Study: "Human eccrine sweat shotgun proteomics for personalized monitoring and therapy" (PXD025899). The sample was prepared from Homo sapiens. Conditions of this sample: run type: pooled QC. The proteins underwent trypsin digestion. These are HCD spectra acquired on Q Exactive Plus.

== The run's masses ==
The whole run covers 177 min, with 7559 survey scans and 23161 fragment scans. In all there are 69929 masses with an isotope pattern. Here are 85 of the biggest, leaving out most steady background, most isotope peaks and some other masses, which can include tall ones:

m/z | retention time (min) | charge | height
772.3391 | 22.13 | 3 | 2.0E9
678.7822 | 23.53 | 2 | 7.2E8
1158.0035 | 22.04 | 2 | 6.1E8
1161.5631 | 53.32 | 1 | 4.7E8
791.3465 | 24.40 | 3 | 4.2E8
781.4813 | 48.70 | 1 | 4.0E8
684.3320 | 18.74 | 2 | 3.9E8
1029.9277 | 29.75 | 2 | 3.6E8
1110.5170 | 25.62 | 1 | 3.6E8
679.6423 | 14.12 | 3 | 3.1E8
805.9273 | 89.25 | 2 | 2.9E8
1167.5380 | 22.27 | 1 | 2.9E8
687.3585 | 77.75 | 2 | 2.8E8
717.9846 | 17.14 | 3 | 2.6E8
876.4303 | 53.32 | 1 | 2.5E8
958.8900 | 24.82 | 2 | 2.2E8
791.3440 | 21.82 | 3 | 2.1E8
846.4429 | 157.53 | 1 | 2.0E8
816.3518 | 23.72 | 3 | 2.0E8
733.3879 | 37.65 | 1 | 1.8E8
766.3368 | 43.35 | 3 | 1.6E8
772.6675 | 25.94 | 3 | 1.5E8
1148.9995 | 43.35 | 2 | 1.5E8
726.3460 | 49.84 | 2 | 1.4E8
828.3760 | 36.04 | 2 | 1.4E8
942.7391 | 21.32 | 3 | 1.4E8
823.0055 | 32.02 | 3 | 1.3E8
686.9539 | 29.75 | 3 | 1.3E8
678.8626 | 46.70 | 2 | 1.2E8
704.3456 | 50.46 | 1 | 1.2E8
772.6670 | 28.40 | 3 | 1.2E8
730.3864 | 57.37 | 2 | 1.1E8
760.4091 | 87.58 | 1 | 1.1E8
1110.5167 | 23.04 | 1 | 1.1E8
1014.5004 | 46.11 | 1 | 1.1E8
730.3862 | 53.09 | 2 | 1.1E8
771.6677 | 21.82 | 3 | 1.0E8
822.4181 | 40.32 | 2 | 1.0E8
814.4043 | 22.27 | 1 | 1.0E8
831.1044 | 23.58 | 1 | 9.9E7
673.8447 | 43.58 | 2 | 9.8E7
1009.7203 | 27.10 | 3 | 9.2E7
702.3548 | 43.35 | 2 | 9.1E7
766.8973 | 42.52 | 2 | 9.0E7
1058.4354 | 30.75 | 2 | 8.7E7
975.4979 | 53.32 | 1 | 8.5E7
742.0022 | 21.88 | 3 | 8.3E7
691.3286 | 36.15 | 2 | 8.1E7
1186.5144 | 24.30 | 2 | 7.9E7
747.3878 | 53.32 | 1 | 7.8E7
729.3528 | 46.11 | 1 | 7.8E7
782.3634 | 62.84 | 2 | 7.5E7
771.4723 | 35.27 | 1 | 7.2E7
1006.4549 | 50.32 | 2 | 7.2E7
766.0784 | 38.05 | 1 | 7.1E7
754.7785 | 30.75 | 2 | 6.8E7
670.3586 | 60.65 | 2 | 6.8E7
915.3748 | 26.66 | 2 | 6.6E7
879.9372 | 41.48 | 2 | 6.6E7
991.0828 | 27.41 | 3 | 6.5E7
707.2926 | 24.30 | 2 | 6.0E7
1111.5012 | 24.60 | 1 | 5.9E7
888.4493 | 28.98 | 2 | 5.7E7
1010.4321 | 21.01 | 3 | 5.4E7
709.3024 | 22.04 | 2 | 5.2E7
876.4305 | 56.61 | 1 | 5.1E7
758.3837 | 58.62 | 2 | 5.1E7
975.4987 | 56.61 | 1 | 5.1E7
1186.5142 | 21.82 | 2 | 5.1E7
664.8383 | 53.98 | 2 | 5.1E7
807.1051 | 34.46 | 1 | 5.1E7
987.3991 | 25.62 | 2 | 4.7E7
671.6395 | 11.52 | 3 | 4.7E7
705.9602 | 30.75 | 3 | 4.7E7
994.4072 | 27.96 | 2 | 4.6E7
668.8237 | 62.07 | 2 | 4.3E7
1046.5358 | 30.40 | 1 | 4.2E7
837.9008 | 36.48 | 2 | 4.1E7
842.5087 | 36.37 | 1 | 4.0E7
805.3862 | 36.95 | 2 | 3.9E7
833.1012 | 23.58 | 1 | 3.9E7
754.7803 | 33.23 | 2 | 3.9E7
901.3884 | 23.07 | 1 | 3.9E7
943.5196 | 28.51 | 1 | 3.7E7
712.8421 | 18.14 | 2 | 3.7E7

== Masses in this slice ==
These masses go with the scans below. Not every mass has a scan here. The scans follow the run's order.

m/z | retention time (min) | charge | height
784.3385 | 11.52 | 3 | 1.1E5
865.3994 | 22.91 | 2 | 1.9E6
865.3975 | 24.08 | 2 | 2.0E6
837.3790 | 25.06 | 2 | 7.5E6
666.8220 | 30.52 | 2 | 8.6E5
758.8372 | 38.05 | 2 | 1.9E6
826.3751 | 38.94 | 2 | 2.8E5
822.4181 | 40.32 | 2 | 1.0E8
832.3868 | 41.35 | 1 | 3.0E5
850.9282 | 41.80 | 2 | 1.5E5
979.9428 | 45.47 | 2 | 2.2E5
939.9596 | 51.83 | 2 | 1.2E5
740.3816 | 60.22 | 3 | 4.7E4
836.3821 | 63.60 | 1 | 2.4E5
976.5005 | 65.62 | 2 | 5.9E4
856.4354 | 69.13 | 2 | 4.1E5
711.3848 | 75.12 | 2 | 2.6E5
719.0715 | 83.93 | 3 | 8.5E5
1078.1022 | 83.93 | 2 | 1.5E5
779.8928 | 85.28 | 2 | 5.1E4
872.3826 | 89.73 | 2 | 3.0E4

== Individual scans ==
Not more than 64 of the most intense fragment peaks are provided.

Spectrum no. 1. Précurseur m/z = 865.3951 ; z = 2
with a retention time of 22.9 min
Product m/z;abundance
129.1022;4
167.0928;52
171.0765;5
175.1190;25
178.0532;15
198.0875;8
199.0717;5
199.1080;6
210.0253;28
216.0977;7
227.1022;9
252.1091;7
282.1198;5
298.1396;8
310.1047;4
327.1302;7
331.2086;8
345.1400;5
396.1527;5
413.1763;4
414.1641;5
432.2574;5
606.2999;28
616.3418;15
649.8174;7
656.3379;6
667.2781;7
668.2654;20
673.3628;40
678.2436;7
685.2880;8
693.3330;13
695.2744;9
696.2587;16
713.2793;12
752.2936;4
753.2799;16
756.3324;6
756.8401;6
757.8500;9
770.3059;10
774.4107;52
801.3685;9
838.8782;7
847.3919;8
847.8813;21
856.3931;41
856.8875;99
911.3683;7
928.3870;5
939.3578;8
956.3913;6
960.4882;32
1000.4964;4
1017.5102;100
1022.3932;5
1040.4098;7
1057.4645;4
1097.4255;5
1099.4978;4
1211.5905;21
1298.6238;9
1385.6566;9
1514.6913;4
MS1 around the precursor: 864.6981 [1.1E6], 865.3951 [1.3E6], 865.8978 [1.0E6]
Interpretation: QSESSH[+57.0215]GWTGPSTGVR [90%]
Assigned peaks: 175.1190 = y1+, 198.0875 = b2-H2O+, 199.0717 = b2-NH3+, 216.0977 = b2+, 252.1091 = internal H[+57.0215]G, 282.1198 = internal SH[+57.0215], 327.1302 = b3-H2O+, 331.2086 = y3+, 345.1400 = b3+, 414.1641 = b4-H2O+, 432.2574 = y4+, 606.2999 = y11++, 616.3418 = y6+, 649.8174 = y12++, 656.3379 = y7-NH3+, 673.3628 = y7+, 685.2880 = a6+, 693.3330 = y13++, 695.2744 = b6-H2O+, 696.2587 = b6-NH3+, 713.2793 = b6+, 752.2936 = b7-H2O+, 753.2799 = b7-NH3+, 757.8500 = y14++, 770.3059 = b7+, 774.4107 = y8+, 801.3685 = y15++, 856.3931 = precursor-H2O++, 856.8875 = precursor-NH3++, 928.3870 = a8+, 939.3578 = b8-NH3+, 956.3913 = b8+, 960.4882 = y9+, 1017.5102 = y10+, 1040.4098 = b9-NH3+, 1097.4255 = b10-NH3+, 1211.5905 = y11+, 1298.6238 = y12+, 1385.6566 = y13+, 1514.6913 = y14+

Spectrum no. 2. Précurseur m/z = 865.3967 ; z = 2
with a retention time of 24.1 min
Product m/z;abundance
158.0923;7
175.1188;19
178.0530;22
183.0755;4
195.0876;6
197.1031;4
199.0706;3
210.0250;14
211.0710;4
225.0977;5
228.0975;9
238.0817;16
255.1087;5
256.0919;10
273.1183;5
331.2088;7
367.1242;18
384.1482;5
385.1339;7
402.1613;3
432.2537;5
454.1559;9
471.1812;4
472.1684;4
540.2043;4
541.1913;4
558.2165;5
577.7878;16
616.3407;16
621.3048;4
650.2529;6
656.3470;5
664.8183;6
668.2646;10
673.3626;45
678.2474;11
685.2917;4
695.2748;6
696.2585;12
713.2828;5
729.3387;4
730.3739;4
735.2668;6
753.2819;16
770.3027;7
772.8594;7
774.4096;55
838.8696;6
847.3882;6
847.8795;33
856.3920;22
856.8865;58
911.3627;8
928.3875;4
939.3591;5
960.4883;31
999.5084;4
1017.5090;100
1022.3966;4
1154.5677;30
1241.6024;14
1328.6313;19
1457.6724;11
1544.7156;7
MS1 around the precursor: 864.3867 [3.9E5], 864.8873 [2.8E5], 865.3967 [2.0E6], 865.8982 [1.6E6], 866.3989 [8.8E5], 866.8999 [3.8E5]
Interpretation: [+57.0215]-QSESSHGWTGPSTGVR [40%]
Assigned peaks: 158.0923 = a1+, 175.1188 = y1+, 195.0876 = internal HG, 197.1031 = internal SH-CO, 225.0977 = internal SH, 255.1087 = b2-H2O+, 256.0919 = b2-NH3+, 273.1183 = b2+, 331.2088 = y3+, 384.1482 = b3-H2O+, 385.1339 = b3-NH3+, 402.1613 = b3+, 432.2537 = y4+, 471.1812 = b4-H2O+, 472.1684 = b4-NH3+, 558.2165 = b5-H2O+, 577.7878 = y11++, 616.3407 = y6+, 621.3048 = y12++, 664.8183 = y13++, 673.3626 = y7+, 685.2917 = a6+, 695.2748 = b6-H2O+, 696.2585 = b6-NH3+, 713.2828 = b6+, 729.3387 = y14++, 753.2819 = b7-NH3+, 770.3027 = b7+, 772.8594 = y15++, 774.4096 = y8+, 856.3920 = precursor-H2O++, 856.8865 = precursor-NH3++, 939.3591 = b8-NH3+, 960.4883 = y9+, 999.5084 = y10-H2O+, 1017.5090 = y10+, 1154.5677 = y11+, 1241.6024 = y12+, 1328.6313 = y13+, 1457.6724 = y14+, 1544.7156 = y15+

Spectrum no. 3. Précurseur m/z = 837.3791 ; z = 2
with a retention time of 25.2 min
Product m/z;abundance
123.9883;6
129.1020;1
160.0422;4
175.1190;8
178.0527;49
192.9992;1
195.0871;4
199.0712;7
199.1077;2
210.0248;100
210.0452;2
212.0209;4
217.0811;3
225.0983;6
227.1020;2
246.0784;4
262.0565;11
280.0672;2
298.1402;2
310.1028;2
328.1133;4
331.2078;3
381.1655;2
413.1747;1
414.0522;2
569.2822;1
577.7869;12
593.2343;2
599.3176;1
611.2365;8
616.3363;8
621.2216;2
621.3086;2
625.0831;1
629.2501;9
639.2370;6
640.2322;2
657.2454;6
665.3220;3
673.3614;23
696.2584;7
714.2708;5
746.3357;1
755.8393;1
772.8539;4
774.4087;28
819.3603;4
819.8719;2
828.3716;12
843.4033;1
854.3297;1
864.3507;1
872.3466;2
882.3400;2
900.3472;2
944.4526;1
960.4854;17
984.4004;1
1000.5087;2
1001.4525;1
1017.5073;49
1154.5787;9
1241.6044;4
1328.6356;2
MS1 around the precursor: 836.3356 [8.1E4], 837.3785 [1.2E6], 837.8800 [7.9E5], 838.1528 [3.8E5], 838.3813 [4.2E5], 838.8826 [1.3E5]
Relative to scan 1, this peptide measures about 56.03 Da lighter. The peaks in common include that scan's y1+, y3+, y6+, y7+, y8+, y9+ and y10+. Shifted by that mass: that scan's b6+ to 657.2454, b7+ to 714.2708, b8+ to 900.3472.
Interpretation: Q[+0.9840]SESSHGWTGPSTGVR [99%]
Assigned peaks: 175.1190 = y1+, 195.0871 = internal HG, 199.0712 = b2-H2O+, 217.0811 = b2+, 225.0983 = internal SH, 328.1133 = b3-H2O+, 331.2078 = y3+, 381.1655 = internal HGW, 569.2822 = y11-NH3++, 577.7869 = y11++, 599.3176 = y6-NH3+, 616.3363 = y6+, 621.3086 = y12++, 629.2501 = a6+, 639.2370 = b6-H2O+, 657.2454 = b6+, 673.3614 = y7+, 696.2584 = b7-H2O+, 714.2708 = b7+, 772.8539 = y15++, 774.4087 = y8+, 828.3716 = precursor-H2O++, 872.3466 = a8+, 882.3400 = b8-H2O+, 900.3472 = b8+, 960.4854 = y9+, 1017.5073 = y10+, 1154.5787 = y11+, 1241.6044 = y12+, 1328.6356 = y13+

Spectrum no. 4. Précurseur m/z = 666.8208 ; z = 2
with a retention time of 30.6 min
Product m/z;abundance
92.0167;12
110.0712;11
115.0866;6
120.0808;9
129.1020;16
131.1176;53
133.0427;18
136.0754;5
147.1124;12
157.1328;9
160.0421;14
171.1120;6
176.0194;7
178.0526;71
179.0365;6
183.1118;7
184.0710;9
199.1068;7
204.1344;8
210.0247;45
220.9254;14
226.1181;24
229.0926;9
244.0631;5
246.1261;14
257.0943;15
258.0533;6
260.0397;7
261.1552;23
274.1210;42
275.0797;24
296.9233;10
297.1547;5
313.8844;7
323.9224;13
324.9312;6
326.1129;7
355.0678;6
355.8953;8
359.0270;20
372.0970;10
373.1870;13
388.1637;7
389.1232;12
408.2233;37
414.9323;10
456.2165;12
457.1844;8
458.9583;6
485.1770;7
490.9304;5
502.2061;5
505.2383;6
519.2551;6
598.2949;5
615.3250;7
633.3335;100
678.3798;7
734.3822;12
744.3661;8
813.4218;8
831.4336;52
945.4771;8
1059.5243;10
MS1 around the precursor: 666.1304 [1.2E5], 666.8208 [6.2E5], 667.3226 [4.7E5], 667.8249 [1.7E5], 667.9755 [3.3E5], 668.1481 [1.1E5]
Interpretation: LC[+57.0215]NNPTPQFGGK [99%]
Assigned peaks: 120.0808 = imm. F, 129.1020 = y1-H2O+, 133.0427 = imm. C(cam), 147.1124 = y1+, 204.1344 = y2+, 246.1261 = a2+, 261.1552 = y3+, 274.1210 = b2+, 373.1870 = internal PQF, 388.1637 = b3+, 389.1232 = internal C[+57.0215]NN, 408.2233 = y4+, 485.1770 = b4-NH3+, 502.2061 = b4+, 519.2551 = y5-NH3+, 633.3335 = y6+, 734.3822 = y7+, 813.4218 = y8-H2O+, 831.4336 = y8+, 945.4771 = y9+, 1059.5243 = y10+

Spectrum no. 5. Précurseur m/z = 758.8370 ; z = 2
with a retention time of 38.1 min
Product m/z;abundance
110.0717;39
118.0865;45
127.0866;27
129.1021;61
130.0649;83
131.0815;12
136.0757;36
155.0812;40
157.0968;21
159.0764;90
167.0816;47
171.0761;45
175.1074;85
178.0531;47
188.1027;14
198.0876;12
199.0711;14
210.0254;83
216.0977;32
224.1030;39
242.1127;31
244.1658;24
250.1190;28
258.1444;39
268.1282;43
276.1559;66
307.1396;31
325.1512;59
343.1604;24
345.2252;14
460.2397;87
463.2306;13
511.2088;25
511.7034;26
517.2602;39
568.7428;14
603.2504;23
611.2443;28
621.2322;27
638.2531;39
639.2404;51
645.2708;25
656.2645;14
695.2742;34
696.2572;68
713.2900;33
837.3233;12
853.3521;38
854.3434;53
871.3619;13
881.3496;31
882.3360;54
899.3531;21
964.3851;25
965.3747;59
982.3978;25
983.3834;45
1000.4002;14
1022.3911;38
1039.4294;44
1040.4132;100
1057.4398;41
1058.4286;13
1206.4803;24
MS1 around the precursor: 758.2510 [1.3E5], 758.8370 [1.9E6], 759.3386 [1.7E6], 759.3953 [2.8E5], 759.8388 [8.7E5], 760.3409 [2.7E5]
Interpretation: QSESSHGWTGPSTGV [99%]
Assigned peaks: 110.0717 = imm. H, 118.0865 = y1+, 127.0866 = internal GP-CO, 131.0815 = internal TG-CO, 155.0812 = internal GP, 157.0968 = y2-H2O+, 159.0764 = internal TG, 175.1074 = y2+, 188.1027 = a2+, 198.0876 = b2-H2O+, 199.0711 = b2-NH3+, 216.0977 = b2+, 224.1030 = internal GPS-H2O, 242.1127 = internal GPS, 258.1444 = y3-H2O+, 276.1559 = y3+, 343.1604 = internal TGPS, 460.2397 = y5+, 517.2602 = y6+, 568.7428 = b11-H2O++, 638.2531 = b6-H2O+, 639.2404 = b6-NH3+, 656.2645 = b6+, 695.2742 = b7-H2O+, 696.2572 = b7-NH3+, 713.2900 = b7+, 881.3496 = b8-H2O+, 882.3360 = b8-NH3+, 899.3531 = b8+, 982.3978 = b9-H2O+, 983.3834 = b9-NH3+, 1000.4002 = b9+, 1039.4294 = b10-H2O+, 1040.4132 = b10-NH3+, 1057.4398 = b10+

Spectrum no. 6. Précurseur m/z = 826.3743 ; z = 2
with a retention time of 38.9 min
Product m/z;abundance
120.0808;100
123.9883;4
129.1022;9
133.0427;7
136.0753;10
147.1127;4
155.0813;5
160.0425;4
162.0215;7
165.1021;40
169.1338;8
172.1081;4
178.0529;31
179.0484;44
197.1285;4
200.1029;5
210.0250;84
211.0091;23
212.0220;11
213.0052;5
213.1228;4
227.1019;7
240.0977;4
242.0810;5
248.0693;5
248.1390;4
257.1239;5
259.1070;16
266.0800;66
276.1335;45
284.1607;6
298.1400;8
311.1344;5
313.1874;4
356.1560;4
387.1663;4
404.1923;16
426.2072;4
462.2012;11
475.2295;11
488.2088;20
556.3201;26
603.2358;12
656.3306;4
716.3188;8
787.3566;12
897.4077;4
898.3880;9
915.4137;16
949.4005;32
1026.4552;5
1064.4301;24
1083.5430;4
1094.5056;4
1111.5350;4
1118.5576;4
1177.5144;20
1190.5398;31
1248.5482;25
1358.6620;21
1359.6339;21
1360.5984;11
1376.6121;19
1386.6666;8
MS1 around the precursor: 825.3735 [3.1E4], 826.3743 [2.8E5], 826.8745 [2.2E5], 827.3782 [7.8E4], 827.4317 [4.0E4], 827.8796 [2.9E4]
Interpretation: FQQAIDSREDPVSC[+57.0215] [99%]
Assigned peaks: 120.0808 = imm. F, 133.0427 = imm. C(cam), 169.1338 = internal PV-CO, 172.1081 = internal QA-CO, 179.0484 = y1+, 197.1285 = internal PV, 200.1029 = internal QA, 248.0693 = y2-H2O+, 248.1390 = a2+, 257.1239 = internal QQ, 259.1070 = b2-NH3+, 266.0800 = y2+, 276.1335 = b2+, 284.1607 = internal PVS, 313.1874 = internal QAI, 387.1663 = b3-NH3+, 404.1923 = b3+, 462.2012 = y4+, 475.2295 = b4+, 488.2088 = internal DSRE, 949.4005 = y8+, 1064.4301 = y9+, 1177.5144 = y10+, 1190.5398 = b10+, 1248.5482 = y11+, 1358.6620 = a12+, 1376.6121 = y12+, 1386.6666 = b12+

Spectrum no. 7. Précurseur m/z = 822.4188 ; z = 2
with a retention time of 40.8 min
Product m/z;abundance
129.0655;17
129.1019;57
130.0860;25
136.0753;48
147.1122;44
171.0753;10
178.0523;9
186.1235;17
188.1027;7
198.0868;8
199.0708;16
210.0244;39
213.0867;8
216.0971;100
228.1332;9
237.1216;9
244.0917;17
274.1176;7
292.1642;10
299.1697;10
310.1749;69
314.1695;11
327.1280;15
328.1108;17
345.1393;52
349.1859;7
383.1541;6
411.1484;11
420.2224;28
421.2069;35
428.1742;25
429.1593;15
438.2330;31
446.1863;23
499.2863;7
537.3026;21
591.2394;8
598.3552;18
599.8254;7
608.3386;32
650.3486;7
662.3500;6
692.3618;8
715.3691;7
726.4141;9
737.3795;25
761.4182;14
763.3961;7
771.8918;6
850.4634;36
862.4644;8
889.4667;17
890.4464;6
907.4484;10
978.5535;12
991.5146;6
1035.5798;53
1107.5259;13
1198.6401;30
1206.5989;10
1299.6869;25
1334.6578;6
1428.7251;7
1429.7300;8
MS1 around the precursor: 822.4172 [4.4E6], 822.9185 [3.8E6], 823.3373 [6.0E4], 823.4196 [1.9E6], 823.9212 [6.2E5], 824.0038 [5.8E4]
Interpretation: TNETYGKLEAVQYK [99%]
Assigned peaks: 129.1019 = y1-H2O+, 130.0860 = y1-NH3+, 136.0753 = imm. Y, 147.1122 = y1+, 186.1235 = internal GK, 188.1027 = a2+, 198.0868 = b2-H2O+, 199.0708 = b2-NH3+, 216.0971 = b2+, 228.1332 = internal VQ, 244.0917 = internal NE, 292.1642 = y2-H2O+, 299.1697 = internal AVQ, 310.1749 = y2+, 314.1695 = internal LEA, 327.1280 = b3-H2O+, 328.1108 = b3-NH3+, 345.1393 = b3+, 349.1859 = internal YGK, 420.2224 = y3-H2O+, 421.2069 = y3-NH3+, 428.1742 = b4-H2O+, 429.1593 = b4-NH3+, 438.2330 = y3+, 446.1863 = b4+, 537.3026 = y4+, 591.2394 = b5-H2O+, 599.8254 = y10++, 608.3386 = y5+, 650.3486 = y11++, 737.3795 = y6+, 771.8918 = y13++, 850.4634 = y7+, 907.4484 = b8+, 978.5535 = y8+, 1035.5798 = y9+, 1107.5259 = b10+, 1198.6401 = y10+, 1206.5989 = b11+, 1299.6869 = y11+, 1334.6578 = b12+, 1428.7251 = y12+, 1429.7300 = y12+ iso1

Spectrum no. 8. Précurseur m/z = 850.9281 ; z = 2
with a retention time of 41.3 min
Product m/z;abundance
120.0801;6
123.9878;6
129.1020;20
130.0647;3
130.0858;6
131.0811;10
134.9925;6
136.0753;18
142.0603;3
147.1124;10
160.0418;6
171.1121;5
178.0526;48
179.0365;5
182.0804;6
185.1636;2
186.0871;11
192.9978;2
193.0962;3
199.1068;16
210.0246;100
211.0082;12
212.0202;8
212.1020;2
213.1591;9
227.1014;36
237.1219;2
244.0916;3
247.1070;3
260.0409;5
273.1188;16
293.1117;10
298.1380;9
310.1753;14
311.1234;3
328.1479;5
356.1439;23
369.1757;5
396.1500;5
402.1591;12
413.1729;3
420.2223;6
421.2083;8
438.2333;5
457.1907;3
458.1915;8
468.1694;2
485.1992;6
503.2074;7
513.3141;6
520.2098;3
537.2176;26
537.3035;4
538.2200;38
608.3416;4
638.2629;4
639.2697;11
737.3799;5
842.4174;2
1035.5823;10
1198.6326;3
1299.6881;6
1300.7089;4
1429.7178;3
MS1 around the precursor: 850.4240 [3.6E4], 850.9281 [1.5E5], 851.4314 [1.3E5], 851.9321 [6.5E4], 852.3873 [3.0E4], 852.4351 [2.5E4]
Against scan 7, the neutral mass is about 57.02 Da heavier. The peaks in common include scan 7's y2+, y3+, y4+, y5+, y6+, y9+, y10+ and y11+. Moved by the same mass: scan 7's b2+ to 273.1188, b3+ to 402.1591, b4+ to 503.2074.
Interpretation: [+57.0215]-TNETYGKLEAVQYK [75%]
Assigned peaks: 129.1020 = y1-H2O+, 130.0858 = y1-NH3+, 131.0811 = a1+, 136.0753 = imm. Y, 147.1124 = y1+, 273.1188 = b2+, 310.1753 = y2+, 402.1591 = b3+, 420.2223 = y3-H2O+, 421.2083 = y3-NH3+, 438.2333 = y3+, 485.1992 = b4-H2O+, 503.2074 = b4+, 537.3035 = y4+, 608.3416 = y5+, 737.3799 = y6+, 842.4174 = precursor-NH3++, 1035.5823 = y9+, 1198.6326 = y10+, 1299.6881 = y11+

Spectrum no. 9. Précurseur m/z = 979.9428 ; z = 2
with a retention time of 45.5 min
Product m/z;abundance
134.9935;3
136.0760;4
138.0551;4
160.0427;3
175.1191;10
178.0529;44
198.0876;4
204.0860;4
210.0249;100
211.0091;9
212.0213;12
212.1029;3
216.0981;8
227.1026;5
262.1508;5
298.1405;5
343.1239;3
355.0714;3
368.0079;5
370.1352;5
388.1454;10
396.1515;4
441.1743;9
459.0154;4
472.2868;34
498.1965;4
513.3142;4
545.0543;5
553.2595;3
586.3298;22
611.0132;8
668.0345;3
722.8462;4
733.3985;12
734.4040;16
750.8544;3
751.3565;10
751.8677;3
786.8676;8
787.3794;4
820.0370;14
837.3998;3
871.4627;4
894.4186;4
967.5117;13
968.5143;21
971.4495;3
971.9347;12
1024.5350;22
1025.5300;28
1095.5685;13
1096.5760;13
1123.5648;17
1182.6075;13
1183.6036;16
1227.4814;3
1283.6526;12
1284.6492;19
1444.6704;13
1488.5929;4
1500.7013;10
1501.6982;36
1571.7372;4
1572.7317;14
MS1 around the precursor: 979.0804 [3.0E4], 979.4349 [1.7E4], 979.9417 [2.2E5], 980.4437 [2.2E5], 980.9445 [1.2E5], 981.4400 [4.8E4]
Interpretation: GDNTAGC[+57.0215]TSAGPHFNPLSR [99%]
Assigned peaks: 175.1191 = y1+, 198.0876 = internal SAG-H2O, 216.0981 = internal SAG, 262.1508 = y2+, 370.1352 = b4-H2O+, 388.1454 = b4+, 441.1743 = b5-H2O+, 472.2868 = y4+, 498.1965 = b6-H2O+, 586.3298 = y5+, 733.3985 = y6+, 750.8544 = y14++, 967.5117 = y8+, 1024.5350 = y9+, 1095.5685 = y10+, 1096.5760 = y10+ iso1, 1182.6075 = y11+, 1183.6036 = y11+ iso1, 1283.6526 = y12+, 1500.7013 = y14+, 1571.7372 = y15+

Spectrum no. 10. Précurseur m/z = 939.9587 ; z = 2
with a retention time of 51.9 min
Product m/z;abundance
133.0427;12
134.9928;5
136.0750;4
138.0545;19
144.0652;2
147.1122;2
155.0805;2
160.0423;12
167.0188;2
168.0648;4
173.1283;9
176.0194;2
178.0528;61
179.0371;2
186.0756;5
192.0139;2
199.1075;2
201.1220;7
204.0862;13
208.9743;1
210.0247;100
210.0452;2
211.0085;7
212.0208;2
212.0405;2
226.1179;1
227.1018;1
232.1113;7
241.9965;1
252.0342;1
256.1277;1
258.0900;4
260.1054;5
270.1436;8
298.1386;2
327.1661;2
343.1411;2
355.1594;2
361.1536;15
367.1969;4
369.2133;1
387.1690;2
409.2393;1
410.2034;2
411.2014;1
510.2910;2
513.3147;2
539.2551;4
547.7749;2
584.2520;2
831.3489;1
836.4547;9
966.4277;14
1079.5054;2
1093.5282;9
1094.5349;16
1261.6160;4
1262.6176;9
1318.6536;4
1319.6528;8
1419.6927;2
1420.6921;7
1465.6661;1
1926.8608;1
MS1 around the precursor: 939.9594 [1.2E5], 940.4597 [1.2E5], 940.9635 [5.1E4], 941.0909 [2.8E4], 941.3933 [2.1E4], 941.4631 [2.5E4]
Interpretation: TVC[+57.0215]VTGPAPC[+57.0215]PTQTYVK [99%]
Assigned peaks: 133.0427 = imm. C(cam), 136.0750 = imm. Y, 147.1122 = y1+, 173.1283 = a2+, 201.1220 = b2+, 343.1411 = b3-H2O+, 361.1536 = b3+, 409.2393 = y3+, 510.2910 = y4+, 836.4547 = y7+, 1093.5282 = y9+, 1261.6160 = y11+, 1318.6536 = y12+, 1419.6927 = y13+

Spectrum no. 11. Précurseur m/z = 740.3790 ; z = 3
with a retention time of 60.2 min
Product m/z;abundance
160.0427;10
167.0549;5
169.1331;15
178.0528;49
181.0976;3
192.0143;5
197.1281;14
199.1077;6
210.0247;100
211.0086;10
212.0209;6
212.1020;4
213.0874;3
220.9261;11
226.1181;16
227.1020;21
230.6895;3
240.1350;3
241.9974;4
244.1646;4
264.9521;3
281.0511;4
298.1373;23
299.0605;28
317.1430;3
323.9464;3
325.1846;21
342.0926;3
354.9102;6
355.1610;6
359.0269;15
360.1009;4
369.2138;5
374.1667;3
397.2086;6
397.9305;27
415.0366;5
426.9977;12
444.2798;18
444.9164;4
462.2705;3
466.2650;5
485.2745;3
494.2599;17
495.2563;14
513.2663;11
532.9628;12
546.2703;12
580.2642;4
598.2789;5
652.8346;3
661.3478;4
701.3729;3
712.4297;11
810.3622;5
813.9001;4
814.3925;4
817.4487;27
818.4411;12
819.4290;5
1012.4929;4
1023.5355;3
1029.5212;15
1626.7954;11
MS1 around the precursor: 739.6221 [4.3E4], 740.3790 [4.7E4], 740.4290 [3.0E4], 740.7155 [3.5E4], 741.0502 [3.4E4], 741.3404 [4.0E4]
Interpretation: VPPEAVPEQKDPDPEFPTVK [90%]
Assigned peaks: 169.1331 = a2+, 197.1281 = b2+, 444.2798 = y4+, 466.2650 = a5+, 494.2599 = b5+, 813.9001 = y14++, 817.4487 = y7+, 819.4290 = b8+, 1012.4929 = y9-NH3+, 1029.5212 = y9+, 1626.7954 = y14+

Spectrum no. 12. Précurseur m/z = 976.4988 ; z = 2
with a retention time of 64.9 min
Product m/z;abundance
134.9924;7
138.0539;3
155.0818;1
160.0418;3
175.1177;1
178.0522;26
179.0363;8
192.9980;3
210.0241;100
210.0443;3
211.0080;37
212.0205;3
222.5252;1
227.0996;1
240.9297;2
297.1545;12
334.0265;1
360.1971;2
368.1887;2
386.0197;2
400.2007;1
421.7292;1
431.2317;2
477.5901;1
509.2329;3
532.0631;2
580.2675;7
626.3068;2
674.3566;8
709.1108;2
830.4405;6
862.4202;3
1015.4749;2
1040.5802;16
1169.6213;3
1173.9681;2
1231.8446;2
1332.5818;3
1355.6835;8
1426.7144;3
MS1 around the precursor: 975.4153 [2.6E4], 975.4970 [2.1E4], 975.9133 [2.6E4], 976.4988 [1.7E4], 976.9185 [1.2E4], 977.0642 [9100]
Interpretation: QTPAQAGEEPLGVGSVAAGGR [90%]
Assigned peaks: 175.1177 = y1+, 360.1971 = y4+, 431.2317 = y5+, 509.2329 = b5-NH3+, 580.2675 = b6-NH3+, 674.3566 = y8+, 830.4405 = y10+, 1040.5802 = y12+, 1169.6213 = y13+, 1355.6835 = y15+, 1426.7144 = y16+

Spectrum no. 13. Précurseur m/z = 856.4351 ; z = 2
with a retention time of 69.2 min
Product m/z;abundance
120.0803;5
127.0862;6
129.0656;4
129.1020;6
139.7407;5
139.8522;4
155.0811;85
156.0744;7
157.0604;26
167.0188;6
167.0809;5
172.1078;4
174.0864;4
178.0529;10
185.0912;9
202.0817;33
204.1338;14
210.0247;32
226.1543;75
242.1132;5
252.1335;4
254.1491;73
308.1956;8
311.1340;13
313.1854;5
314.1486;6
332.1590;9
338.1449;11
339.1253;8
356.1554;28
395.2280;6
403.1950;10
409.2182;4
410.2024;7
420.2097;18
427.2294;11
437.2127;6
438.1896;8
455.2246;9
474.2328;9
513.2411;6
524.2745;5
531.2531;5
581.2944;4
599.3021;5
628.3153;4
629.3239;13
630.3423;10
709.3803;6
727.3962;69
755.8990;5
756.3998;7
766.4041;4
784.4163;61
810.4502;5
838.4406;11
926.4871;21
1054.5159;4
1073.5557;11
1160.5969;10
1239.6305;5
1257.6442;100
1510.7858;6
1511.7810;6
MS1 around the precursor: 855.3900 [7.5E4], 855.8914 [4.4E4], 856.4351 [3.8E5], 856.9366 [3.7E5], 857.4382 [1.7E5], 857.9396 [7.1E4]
Interpretation: [+57.0215]-GSPGVPSFAAGPPISEGK [45%]
Assigned peaks: 120.0803 = imm. F, 127.0862 = internal PG-CO, 129.0656 = internal AG, 129.1020 = y1-H2O+, 155.0811 = internal PG, 167.0809 = internal SP-H2O, 174.0864 = a2+, 185.0912 = internal SP, 202.0817 = b2+, 204.1338 = y2+, 242.1132 = internal SPG, 252.1335 = internal GPP, 254.1491 = internal PGV, 308.1956 = internal PPI, 314.1486 = internal PSF-H2O, 332.1590 = internal PSF, 338.1449 = b4-H2O+, 356.1554 = b4+, 395.2280 = internal PPIS, 403.1950 = internal PSFA, 420.2097 = y4+, 427.2294 = a5+, 437.2127 = b5-H2O+, 455.2246 = b5+, 474.2328 = internal PSFAA, 531.2531 = internal PSFAAG, 581.2944 = internal PPISEG, 629.3239 = y13++, 630.3423 = y6+, 709.3803 = y7-H2O+, 727.3962 = y7+, 755.8990 = y16++, 756.3998 = y16++ iso1, 766.4041 = y8-H2O+, 784.4163 = y8+, 838.4406 = y9-NH3+, 926.4871 = y10+, 1073.5557 = y11+, 1160.5969 = y12+, 1239.6305 = y13-H2O+, 1257.6442 = y13+, 1510.7858 = y16+, 1511.7810 = y16+ iso1

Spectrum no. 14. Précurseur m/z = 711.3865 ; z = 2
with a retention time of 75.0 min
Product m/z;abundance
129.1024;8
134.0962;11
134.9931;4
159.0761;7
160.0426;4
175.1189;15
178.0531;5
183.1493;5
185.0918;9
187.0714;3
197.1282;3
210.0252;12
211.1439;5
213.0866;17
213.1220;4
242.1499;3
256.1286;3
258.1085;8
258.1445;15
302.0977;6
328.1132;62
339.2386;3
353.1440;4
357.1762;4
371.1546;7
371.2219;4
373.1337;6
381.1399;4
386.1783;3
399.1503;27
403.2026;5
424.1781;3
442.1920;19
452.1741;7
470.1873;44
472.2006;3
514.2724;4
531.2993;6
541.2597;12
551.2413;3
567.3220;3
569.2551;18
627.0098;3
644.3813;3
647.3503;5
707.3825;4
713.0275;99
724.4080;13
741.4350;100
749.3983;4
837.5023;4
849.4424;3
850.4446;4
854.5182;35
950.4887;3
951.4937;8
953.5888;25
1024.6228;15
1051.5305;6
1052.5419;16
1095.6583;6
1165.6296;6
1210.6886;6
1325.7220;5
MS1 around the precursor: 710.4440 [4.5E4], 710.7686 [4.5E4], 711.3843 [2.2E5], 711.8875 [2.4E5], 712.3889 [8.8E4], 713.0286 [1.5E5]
Interpretation: TGVITTTTPFLDR [80%]
Assigned peaks: 159.0761 = b2+, 175.1189 = y1+, 258.1445 = b3+, 371.2219 = b4+, 647.3503 = y5+, 849.4424 = y7+, 950.4887 = y8+, 1051.5305 = y9+

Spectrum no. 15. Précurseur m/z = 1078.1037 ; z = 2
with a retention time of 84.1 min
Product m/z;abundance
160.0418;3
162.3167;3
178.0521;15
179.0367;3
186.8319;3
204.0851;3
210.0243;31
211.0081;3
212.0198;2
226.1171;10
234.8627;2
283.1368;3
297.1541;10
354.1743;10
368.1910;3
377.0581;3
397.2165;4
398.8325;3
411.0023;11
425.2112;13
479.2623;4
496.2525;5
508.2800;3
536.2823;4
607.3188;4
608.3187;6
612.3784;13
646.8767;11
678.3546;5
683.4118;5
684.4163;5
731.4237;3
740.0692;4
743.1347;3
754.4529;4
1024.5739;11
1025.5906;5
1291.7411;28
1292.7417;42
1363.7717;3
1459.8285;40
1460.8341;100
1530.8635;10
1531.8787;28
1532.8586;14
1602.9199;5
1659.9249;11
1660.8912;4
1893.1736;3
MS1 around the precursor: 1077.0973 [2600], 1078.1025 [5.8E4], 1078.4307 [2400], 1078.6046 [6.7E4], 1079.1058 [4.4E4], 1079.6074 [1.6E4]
Interpretation: SLAGPAGAAPAPGLGAAAAAPGALVR [90%]
Assigned peaks: 226.1171 = internal AGP, 283.1368 = internal GPAG, 297.1541 = internal AGPA, 368.1910 = internal PAGAA, 479.2623 = b6-H2O+, 536.2823 = b7-H2O+, 607.3188 = b8-H2O+, 612.3784 = y6+, 678.3546 = b9-H2O+, 683.4118 = y7+, 754.4529 = y8+, 1024.5739 = y12+, 1291.7411 = y15+, 1292.7417 = y15+ iso1, 1459.8285 = y17+, 1530.8635 = y18+

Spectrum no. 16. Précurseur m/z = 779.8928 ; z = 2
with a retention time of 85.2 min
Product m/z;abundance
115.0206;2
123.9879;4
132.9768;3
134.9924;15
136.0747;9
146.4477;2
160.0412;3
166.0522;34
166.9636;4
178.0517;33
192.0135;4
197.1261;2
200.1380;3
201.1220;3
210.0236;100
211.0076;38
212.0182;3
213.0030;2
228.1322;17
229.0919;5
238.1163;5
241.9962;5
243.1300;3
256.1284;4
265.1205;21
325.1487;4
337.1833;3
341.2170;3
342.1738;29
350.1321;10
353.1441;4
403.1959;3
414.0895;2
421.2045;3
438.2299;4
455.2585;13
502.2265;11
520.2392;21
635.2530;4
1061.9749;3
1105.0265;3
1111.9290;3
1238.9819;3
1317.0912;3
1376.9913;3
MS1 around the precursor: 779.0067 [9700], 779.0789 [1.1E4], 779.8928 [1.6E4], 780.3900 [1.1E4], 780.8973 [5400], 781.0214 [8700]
Interpretation: INNLIENIDPGTVM[+15.9949] [90%]
Assigned peaks: 166.0522 = y1+, 200.1380 = a2+, 201.1220 = y2-CH4SO+, 228.1322 = b2+, 238.1163 = internal PGT-H2O, 256.1284 = internal PGT, 265.1205 = y2+, 325.1487 = b3-NH3+, 341.2170 = internal NLI, 342.1738 = b3+, 438.2299 = b4-NH3+, 455.2585 = b4+, 502.2265 = y5-H2O+, 520.2392 = y5+

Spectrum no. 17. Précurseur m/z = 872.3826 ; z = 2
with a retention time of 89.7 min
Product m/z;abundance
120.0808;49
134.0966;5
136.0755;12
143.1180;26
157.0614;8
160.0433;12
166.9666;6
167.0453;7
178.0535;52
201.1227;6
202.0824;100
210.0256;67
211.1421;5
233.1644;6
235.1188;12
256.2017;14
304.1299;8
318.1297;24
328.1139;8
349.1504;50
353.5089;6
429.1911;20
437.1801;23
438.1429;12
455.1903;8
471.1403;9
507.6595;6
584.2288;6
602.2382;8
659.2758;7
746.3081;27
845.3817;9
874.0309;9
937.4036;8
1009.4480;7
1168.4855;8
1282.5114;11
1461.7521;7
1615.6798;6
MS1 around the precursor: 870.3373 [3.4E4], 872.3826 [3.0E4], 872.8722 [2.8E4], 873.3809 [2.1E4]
Interpretation: SNFLNC[+57.0215]YVSGFHPSD [90%]
Assigned peaks: 120.0808 = imm. F, 136.0755 = imm. Y, 202.0824 = b2+, 235.1188 = internal HP, 318.1297 = y3+, 349.1504 = b3+, 429.1911 = internal SGFH, 437.1801 = y4-H2O+, 438.1429 = internal NC[+57.0215]Y, 455.1903 = y4+, 659.2758 = y6+, 746.3081 = y7+, 845.3817 = y8+, 1168.4855 = y10+, 1282.5114 = y11+

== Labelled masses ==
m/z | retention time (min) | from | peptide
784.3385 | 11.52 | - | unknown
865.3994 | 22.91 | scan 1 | QSESSH[+57.0215]GWTGPSTGVR
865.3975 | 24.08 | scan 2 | [+57.0215]-QSESSHGWTGPSTGVR (only a guess)
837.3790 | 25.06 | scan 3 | Q[+0.9840]SESSHGWTGPSTGVR
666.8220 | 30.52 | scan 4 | LC[+57.0215]NNPTPQFGGK
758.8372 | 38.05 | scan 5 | QSESSHGWTGPSTGV
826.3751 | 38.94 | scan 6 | FQQAIDSREDPVSC[+57.0215]
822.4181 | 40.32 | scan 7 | TNETYGKLEAVQYK
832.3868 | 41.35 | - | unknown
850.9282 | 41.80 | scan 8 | [+57.0215]-TNETYGKLEAVQYK (uncertain)
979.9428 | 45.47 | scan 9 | GDNTAGC[+57.0215]TSAGPHFNPLSR
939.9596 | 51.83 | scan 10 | TVC[+57.0215]VTGPAPC[+57.0215]PTQTYVK
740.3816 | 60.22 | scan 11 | VPPEAVPEQKDPDPEFPTVK
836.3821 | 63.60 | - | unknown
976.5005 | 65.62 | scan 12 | QTPAQAGEEPLGVGSVAAGGR
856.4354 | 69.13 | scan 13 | [+57.0215]-GSPGVPSFAAGPPISEGK (only a guess)
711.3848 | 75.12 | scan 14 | TGVITTTTPFLDR (uncertain)
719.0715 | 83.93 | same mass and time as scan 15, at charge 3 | SLAGPAGAAPAPGLGAAAAAPGALVR
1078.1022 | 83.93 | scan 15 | SLAGPAGAAPAPGLGAAAAAPGALVR
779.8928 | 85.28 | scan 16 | INNLIENIDPGTVM[+15.9949]
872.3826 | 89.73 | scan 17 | SNFLNC[+57.0215]YVSGFHPSD